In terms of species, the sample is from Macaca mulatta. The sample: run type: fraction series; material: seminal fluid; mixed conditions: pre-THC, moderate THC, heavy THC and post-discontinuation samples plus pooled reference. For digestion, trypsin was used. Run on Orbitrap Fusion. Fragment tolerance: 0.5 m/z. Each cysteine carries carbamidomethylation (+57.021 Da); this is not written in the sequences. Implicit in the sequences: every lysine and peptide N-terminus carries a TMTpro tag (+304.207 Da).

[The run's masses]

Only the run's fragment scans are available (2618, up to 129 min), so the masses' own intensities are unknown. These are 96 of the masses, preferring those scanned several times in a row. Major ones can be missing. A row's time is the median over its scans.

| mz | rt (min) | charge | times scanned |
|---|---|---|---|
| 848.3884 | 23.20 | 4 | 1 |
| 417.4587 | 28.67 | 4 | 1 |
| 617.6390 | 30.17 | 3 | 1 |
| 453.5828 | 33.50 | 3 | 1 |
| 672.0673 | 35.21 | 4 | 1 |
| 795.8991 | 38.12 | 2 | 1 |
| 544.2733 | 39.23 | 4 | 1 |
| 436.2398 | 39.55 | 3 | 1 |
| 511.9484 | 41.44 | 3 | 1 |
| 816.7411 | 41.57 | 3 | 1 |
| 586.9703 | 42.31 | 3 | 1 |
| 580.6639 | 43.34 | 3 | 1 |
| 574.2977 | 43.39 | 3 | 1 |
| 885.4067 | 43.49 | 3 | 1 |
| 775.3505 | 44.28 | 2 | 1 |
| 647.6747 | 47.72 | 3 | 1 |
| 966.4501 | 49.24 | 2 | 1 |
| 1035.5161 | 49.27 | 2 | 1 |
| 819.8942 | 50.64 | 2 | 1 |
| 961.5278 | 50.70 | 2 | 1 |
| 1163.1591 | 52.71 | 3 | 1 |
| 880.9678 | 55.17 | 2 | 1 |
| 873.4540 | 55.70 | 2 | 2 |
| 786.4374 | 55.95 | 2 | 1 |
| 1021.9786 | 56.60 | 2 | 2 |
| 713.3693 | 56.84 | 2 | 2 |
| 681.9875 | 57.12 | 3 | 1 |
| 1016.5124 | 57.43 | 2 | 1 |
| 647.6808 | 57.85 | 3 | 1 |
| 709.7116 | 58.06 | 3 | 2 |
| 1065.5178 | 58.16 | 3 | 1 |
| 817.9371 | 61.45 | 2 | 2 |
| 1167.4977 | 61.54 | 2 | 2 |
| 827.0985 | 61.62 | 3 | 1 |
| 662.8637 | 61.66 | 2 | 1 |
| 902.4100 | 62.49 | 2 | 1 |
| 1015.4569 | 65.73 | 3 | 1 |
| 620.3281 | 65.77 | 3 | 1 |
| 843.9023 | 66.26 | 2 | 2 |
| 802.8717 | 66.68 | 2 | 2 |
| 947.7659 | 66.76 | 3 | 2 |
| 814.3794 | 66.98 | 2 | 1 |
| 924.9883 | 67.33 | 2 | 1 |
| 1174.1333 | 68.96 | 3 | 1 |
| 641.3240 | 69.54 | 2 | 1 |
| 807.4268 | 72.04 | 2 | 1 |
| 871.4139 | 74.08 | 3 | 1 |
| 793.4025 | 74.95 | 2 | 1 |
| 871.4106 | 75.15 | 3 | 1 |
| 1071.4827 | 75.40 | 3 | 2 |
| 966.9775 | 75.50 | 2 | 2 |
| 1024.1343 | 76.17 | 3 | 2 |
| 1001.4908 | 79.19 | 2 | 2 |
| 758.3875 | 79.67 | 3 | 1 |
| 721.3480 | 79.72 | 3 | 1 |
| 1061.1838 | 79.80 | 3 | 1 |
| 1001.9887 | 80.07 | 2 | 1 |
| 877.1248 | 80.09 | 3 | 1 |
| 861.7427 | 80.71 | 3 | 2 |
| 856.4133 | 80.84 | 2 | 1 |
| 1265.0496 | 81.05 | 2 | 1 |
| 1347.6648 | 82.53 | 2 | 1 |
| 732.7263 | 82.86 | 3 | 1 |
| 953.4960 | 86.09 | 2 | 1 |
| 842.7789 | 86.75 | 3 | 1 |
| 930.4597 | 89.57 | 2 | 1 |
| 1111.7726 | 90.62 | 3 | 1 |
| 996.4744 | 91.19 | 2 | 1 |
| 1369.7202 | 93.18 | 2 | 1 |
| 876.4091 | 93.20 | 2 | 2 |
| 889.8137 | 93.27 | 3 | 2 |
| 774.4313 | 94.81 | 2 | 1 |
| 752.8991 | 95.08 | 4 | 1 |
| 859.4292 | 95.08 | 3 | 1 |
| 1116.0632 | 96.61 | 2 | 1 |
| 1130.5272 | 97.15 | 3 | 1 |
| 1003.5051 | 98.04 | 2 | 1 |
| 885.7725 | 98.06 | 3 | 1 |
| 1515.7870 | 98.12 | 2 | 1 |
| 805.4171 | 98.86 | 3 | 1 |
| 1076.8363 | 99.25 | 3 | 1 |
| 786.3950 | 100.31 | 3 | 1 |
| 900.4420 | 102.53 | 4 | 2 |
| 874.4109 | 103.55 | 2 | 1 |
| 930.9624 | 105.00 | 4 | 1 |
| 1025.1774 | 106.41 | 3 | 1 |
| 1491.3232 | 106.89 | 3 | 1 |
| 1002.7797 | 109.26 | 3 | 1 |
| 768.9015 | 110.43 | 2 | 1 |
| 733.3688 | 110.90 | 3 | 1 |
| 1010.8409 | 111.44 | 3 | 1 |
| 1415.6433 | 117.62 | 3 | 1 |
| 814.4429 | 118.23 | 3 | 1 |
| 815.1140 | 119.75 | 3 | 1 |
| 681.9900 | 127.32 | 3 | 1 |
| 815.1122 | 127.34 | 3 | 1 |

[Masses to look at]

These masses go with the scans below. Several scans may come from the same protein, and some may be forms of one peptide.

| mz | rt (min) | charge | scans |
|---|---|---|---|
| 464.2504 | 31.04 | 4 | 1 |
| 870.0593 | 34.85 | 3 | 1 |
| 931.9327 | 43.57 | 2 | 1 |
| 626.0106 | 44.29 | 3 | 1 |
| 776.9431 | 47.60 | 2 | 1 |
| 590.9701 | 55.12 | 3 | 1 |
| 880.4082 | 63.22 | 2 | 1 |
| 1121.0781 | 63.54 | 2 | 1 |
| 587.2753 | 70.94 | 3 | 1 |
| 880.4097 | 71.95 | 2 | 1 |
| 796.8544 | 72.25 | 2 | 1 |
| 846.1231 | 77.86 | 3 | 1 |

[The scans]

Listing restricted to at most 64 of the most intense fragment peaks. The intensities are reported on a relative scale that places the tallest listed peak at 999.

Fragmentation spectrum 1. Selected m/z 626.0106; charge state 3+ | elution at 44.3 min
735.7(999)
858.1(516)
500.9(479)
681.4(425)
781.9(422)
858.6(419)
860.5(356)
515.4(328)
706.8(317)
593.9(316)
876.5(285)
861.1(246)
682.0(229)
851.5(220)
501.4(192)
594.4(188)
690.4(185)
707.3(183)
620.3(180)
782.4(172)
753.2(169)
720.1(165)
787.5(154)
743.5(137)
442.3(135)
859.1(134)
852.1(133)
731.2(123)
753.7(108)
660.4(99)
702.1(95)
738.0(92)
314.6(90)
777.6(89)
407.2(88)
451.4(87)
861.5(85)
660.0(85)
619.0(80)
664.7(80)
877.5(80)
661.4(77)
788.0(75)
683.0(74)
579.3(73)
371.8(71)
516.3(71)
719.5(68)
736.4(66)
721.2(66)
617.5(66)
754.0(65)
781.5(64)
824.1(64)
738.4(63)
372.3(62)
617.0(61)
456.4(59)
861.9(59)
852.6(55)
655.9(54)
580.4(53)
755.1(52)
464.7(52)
Fragment matches:
  372.3 y6++
  500.9 y8++
  515.4 y4
  516.3 y4 13C
  593.9 y10++
  620.3 parent-H2O+++
  681.4 b9++
  690.4 b3
  738.0 b10++
  743.5 y6
  787.5 b11++
  851.5 b12++
  858.6 b5-H2O
  876.5 b5
  877.5 b5 13C
Candidate: QQEGETRLDLVQR 99%

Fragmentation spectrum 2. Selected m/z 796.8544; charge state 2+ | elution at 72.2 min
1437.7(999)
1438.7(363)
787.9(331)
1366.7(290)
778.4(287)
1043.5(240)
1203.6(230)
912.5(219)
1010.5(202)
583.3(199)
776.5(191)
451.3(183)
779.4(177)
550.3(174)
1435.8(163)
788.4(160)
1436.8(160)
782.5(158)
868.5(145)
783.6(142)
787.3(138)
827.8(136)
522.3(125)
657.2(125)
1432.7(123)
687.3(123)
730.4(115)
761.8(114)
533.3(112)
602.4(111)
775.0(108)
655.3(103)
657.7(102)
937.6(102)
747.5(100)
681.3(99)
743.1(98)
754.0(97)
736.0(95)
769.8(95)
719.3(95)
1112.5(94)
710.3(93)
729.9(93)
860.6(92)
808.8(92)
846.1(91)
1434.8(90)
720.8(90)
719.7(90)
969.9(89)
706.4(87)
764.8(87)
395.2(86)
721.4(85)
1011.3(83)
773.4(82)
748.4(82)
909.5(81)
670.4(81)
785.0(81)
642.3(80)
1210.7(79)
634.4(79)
Fragment matches:
  550.3 y4
  583.3 b2
  642.3 a3
  670.4 b3
  681.3 y5
  787.9 parent-H2O++
  912.5 b5
  1010.5 y8
  1011.3 y8 13C
  1043.5 b6
  1203.6 b7
  1366.7 b8
  1437.7 b9
  1438.7 b9 13C
Candidate: YDSELMCYAH 99%

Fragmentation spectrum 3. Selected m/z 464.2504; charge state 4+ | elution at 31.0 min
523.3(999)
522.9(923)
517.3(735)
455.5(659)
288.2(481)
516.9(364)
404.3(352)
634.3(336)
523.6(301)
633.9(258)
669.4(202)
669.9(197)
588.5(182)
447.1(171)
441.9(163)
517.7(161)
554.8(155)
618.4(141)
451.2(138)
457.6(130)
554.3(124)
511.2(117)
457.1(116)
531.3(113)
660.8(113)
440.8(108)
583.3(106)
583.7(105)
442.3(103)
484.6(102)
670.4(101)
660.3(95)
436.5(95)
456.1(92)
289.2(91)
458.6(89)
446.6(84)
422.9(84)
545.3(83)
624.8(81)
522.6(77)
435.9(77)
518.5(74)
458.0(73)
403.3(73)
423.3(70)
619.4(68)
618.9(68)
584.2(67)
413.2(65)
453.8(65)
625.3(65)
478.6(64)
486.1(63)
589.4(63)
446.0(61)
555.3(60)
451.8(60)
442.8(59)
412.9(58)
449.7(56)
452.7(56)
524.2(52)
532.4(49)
Fragment matches:
  288.2 y2
  403.3 y3
  404.3 b1
  517.3 b2
  523.3 b12+++
  531.3 y4
  532.4 y4 13C
  554.3 b8++
  583.3 y10++
  588.5 b3
  589.4 b3 13C
  618.4 y5
  618.9 b9++
  633.9 y11++
  669.4 y12++
Candidate: VIATGHSHESQDLR 99%

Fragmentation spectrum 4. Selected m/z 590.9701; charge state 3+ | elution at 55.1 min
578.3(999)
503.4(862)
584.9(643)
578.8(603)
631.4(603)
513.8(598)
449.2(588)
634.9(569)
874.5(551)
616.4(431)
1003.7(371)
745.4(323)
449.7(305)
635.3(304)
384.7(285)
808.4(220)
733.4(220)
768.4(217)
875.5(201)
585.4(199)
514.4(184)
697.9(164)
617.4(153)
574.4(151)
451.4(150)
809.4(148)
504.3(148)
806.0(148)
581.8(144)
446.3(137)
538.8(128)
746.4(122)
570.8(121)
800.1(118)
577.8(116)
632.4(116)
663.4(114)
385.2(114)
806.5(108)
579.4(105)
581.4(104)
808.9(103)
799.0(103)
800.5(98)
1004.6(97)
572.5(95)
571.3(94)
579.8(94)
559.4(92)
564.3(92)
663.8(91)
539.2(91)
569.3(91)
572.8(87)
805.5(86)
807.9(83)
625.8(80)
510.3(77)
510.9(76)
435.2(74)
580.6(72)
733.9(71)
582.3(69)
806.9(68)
Fragment matches:
  384.7 b3++
  435.2 y11+++
  446.3 y4
  449.2 b4++
  503.4 y5
  504.3 y5 13C
  513.8 b5++
  569.3 b6-H2O++
  570.8 y10++
  578.3 b6++
  616.4 y6
  617.4 y6 13C
  631.4 b2
  632.4 b2 13C
  634.9 b7++
  663.4 b8++
  745.4 y7
  746.4 y7 13C
  768.4 b3
  799.0 b11++
  874.5 y8
  875.5 y8 13C
  1003.7 y9
  1004.6 y9 13C
Candidate: YYHEEELGSALR 99%

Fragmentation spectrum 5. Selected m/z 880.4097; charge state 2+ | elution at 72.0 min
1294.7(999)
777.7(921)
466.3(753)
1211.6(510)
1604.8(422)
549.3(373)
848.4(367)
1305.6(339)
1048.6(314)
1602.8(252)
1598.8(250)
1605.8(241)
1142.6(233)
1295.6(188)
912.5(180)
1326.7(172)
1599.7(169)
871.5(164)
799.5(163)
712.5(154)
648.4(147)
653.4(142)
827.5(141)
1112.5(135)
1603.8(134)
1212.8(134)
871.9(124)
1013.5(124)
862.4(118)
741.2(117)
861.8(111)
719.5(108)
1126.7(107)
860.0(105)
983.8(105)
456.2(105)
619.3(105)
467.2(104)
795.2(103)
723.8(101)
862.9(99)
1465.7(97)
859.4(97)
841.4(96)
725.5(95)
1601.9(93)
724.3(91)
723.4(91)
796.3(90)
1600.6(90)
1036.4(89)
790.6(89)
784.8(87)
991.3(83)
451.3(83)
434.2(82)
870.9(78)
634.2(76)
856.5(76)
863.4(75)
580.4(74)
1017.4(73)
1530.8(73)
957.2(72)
Fragment matches:
  434.2 b1
  466.3 y4
  467.2 y4 13C
  549.3 b2
  648.4 b3
  712.5 y6
  719.5 b4
  841.4 y7
  848.4 b5
  871.5 parent-H2O++
  912.5 y8
  1048.6 b7
  1112.5 y10
  1211.6 y11
  1212.8 y11 13C
  1294.7 b9
  1295.6 b9 13C
  1326.7 y12
Candidate: EDVAEAEMDGFSR 99%

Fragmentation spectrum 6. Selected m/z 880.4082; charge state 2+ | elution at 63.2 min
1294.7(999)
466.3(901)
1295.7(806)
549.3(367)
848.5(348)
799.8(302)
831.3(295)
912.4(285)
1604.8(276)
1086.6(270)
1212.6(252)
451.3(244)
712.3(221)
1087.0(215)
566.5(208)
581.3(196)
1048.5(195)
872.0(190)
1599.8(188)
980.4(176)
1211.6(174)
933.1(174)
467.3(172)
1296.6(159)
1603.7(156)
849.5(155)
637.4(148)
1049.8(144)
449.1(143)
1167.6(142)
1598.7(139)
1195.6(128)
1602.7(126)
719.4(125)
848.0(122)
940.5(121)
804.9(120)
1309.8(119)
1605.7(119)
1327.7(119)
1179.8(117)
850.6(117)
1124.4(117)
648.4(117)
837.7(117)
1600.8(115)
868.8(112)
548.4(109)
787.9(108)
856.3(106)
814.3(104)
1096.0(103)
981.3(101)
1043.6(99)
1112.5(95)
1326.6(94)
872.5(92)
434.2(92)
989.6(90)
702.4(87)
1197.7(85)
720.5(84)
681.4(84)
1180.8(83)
The same precursor as scan 5, but 9 min earlier. The peaks in common include scan 5's b7, b9, y4, y6, y8, y10, y11 and y12.
Fragment matches:
  434.2 b1
  466.3 y4
  467.3 y4 13C
  549.3 b2
  581.3 y5
  648.4 b3
  712.3 y6
  719.4 b4
  848.5 b5
  849.5 b5 13C
  912.4 y8
  1048.5 b7
  1112.5 y10
  1211.6 y11
  1294.7 b9
  1295.7 b9 13C
  1326.6 y12
Candidate: EDVAEAEMDGFSR 99%

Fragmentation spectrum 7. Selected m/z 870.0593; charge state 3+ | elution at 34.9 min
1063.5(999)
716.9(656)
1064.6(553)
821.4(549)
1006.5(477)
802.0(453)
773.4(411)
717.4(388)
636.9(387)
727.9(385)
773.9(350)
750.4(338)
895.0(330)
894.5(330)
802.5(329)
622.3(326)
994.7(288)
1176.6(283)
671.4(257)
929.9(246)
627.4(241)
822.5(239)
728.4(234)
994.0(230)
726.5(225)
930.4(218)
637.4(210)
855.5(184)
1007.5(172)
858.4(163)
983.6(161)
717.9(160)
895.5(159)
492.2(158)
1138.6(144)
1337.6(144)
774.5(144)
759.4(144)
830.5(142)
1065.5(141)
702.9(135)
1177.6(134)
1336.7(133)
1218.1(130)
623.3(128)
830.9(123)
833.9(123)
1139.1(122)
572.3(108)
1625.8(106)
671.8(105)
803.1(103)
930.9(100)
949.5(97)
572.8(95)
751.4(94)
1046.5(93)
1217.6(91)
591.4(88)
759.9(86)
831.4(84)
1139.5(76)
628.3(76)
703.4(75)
Fragment matches:
  492.2 b6++
  572.3 b7++
  622.3 y5
  623.3 y5 13C
  627.4 b3
  628.3 b3 13C
  636.9 b8++
  716.9 b9++
  726.5 b4
  750.4 y6
  751.4 y6 13C
  773.4 b10++
  802.0 b11++
  821.4 y7
  822.5 y7 13C
  830.5 b12++
  855.5 b5
  894.5 b13++
  929.9 b14++
  949.5 y8
  983.6 b6
  994.0 b15++
  1006.5 y9
  1007.5 y9 13C
  1046.5 y10-NH3
  1063.5 y10
  1064.6 y10 13C
  1138.6 b17++
  1176.6 y11
  1177.6 y11 13C
  1217.6 b19++
  1336.7 y12
  1625.8 y14
Candidate: QGHVEQCECLGGQAQCEGTR 99%

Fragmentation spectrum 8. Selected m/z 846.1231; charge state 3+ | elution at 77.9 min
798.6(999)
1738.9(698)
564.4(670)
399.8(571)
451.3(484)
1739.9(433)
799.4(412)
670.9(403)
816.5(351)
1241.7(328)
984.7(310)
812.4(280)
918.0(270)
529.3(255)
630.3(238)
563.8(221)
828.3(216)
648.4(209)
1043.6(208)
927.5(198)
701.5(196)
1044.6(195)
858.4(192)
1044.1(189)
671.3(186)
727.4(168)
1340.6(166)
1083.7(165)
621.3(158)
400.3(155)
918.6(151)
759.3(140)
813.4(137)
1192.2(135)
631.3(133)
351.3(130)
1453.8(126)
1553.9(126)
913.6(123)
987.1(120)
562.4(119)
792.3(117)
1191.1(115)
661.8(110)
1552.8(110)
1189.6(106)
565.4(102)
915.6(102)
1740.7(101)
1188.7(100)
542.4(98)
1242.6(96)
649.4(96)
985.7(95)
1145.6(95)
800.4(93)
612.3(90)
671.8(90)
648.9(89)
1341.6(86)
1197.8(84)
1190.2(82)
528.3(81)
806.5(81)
Fragment matches:
  351.3 y3++
  399.8 y8+++ or y4++
  451.3 y1
  542.4 y7++
  562.4 b2
  564.4 y2
  565.4 y2 13C
  612.3 b8-H2O++
  621.3 b8++ or a3
  630.3 y14+++
  648.4 y9++
  670.9 b9++
  701.5 y3
  727.4 b10++
  798.6 y4
  799.4 y4 13C
  812.4 b4 or b12++
  913.6 y5
  918.6 b14++
  927.5 b5
  984.7 y6
  985.7 y6 13C
  987.1 b15++
  1043.6 b16++ or y16-H2O++
  1083.7 y7
  1241.7 b8
  1242.6 b8 13C
  1340.6 b9
  1341.6 b9 13C
  1453.8 b10
  1552.8 b11
  1553.9 b11 13C
  1738.9 b13
  1739.9 b13 13C
Candidate: QESYDQADVLVADPHLK 99%

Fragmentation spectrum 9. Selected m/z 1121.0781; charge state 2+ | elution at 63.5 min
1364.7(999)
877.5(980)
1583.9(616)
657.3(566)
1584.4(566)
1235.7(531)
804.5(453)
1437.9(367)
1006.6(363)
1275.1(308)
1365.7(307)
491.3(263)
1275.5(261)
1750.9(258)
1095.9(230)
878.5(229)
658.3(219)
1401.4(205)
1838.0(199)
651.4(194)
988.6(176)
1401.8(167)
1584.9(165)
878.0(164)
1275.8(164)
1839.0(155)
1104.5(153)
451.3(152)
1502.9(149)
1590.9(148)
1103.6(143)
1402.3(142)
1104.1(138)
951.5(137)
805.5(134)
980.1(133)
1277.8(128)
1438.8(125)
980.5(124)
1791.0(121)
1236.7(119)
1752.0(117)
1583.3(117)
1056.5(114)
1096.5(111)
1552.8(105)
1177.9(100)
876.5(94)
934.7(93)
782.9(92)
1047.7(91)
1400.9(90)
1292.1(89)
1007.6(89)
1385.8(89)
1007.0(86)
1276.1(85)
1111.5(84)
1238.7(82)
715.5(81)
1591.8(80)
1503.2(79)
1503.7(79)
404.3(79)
Fragment matches:
  404.3 b1
  451.3 y1
  491.3 b2
  651.4 y3
  804.5 b5
  805.5 b5 13C
  877.5 y5
  988.6 y6-H2O
  1006.6 y6
  1104.5 b8-H2O
  1235.7 b9
  1236.7 b9 13C
  1277.8 y9
  1364.7 b10
  1365.7 b10 13C
  1437.9 y10
  1438.8 y10 13C
  1552.8 y11
  1590.9 b12
  1591.8 b12 13C
  1750.9 y13
  1752.0 y13 13C
  1791.0 b14
  1838.0 y14
  1839.0 y14 13C
Candidate: VSPTDCSAIEPEAEK 99%

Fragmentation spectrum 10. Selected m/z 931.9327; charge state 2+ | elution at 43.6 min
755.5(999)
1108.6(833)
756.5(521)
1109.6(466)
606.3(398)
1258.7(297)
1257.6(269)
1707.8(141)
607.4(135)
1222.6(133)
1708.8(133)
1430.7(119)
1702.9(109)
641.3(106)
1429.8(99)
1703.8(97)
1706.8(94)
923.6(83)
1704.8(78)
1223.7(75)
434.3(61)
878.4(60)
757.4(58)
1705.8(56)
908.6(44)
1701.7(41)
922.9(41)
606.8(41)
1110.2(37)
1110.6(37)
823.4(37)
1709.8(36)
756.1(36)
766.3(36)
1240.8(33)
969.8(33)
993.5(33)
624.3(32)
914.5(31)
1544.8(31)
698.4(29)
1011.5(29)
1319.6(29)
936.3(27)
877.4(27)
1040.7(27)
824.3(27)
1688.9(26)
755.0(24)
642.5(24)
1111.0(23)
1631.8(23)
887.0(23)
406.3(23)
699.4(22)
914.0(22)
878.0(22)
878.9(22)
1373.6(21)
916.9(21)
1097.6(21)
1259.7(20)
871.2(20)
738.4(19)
Fragment matches:
  406.3 a1
  434.3 b1
  606.3 b3
  624.3 y7-NH3
  641.3 y7
  642.5 y7 13C
  698.4 y8
  755.5 y9
  766.3 b4
  823.4 b5
  908.6 a6
  936.3 b6
  993.5 b7
  1040.7 y12
  1097.6 y13
  1108.6 b8
  1109.6 b8 13C
  1222.6 b10
  1223.7 b10 13C
  1257.6 y14
  1319.6 b11
  1429.8 y16
  1544.8 b14
  1631.8 b15
  1688.9 b16
Candidate: EGDCGLGDGGPPGASGR 99%

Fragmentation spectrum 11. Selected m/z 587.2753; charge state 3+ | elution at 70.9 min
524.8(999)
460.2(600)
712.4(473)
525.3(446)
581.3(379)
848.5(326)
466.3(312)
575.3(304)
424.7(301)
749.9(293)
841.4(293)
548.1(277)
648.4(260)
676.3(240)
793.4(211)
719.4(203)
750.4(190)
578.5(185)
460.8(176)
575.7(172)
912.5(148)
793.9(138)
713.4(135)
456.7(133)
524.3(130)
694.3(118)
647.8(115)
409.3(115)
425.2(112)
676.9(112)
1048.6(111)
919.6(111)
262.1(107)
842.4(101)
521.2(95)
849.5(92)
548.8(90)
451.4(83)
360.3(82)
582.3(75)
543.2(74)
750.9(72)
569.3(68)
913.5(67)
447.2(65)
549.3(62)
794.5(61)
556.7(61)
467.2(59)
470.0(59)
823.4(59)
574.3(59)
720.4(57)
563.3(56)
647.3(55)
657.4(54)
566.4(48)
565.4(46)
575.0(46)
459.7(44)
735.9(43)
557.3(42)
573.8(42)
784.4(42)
The same neutral mass as scan 5, at another charge. Shared peaks include that scan's b3, b4, b5, b7, y4, y6, y7 and y8.
Fragment matches:
  262.1 y2
  360.3 b4++
  409.3 y3
  451.4 b6-H2O++
  456.7 y8++
  460.2 b6++
  466.3 y4
  467.2 y4 13C
  521.2 y9++
  524.8 b7++
  549.3 b2
  556.7 y10++
  563.3 y5-H2O
  581.3 y5
  582.3 y5 13C
  647.8 b9++
  648.4 b3
  676.3 b10++
  694.3 y6-H2O
  712.4 y6
  713.4 y6 13C
  719.4 b4
  720.4 b4 13C
  749.9 b11++
  784.4 b12-H2O++
  793.4 b12++
  823.4 y7-H2O
  841.4 y7
  842.4 y7 13C
  848.5 b5
  849.5 b5 13C
  912.5 y8
  913.5 y8 13C
  919.6 b6
  1048.6 b7
Candidate: EDVAEAEMDGFSR 99%

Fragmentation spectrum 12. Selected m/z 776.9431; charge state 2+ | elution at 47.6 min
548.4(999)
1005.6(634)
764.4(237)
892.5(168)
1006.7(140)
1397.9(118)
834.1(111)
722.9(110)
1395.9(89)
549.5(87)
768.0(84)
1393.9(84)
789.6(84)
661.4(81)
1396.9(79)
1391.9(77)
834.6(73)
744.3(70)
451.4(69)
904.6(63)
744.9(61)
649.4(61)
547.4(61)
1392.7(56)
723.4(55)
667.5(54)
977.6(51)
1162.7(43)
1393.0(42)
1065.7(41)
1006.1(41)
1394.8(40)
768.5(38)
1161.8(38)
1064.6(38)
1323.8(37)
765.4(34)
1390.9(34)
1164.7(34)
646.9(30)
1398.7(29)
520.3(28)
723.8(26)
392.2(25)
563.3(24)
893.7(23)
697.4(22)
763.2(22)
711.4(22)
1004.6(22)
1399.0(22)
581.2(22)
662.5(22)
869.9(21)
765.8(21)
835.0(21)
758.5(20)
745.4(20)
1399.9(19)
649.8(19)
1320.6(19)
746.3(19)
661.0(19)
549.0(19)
Fragment matches:
  392.2 b1
  451.4 y1
  520.3 b3
  548.4 y2
  649.4 b4
  661.4 y3
  662.5 y3 13C
  764.4 b5
  765.4 b5 13C
  768.0 parent-H2O++
  789.6 y4
  892.5 b6
  904.6 y5
  977.6 a7
  1005.6 b7
  1161.8 y8
Candidate: SGAEDQIPK 99%

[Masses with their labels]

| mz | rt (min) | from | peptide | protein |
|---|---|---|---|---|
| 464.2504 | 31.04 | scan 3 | VIATGHSHESQDLR | HRG |
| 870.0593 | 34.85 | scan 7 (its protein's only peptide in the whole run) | QGHVEQCECLGGQAQCEGTR | Hepatocyte growth factor activator serine protease (G7MFS9) (rests on one peptide) |
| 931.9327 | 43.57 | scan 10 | EGDCGLGDGGPPGASGR | CPD |
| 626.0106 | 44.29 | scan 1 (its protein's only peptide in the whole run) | QQEGETRLDLVQR | LDHC (rests on one peptide) |
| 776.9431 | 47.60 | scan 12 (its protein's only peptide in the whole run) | SGAEDQIPK | TGOLN2 (rests on one peptide) |
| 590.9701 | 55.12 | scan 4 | YYHEEELGSALR | CPD |
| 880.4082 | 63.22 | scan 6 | EDVAEAEMDGFSR | VWFA domain-containing protein (F6Q2F7) |
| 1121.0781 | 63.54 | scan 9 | VSPTDCSAIEPEAEK | HRG |
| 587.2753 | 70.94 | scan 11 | EDVAEAEMDGFSR | VWFA domain-containing protein (F6Q2F7) |
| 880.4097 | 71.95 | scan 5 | EDVAEAEMDGFSR | VWFA domain-containing protein (F6Q2F7) |
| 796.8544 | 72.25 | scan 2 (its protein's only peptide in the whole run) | YDSELMCYAH | Di-N-acetylchitobiase (G8F195) (rests on one peptide) |
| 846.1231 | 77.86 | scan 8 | QESYDQADVLVADPHLK | VWFA domain-containing protein (F6Q2F7) |

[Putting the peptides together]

- Scans 3 and 9: 2 peptides of Histidine-rich glycoprotein (HRG, F6ZZL9). These scans cover residues 19-33 and 107-120 of its 525 residues.
- Scans 4 and 10: 2 peptides of Carboxypeptidase D (CPD, A0A1D5QF46). These scans cover residues 58-69 and 192-208 of its 1378 residues.
- Scans 5, 6, 8 and 11: 2 peptides of VWFA domain-containing protein (LOC715292, F6Q2F7). These scans cover residues 136-152 and 765-777 of its 944 residues.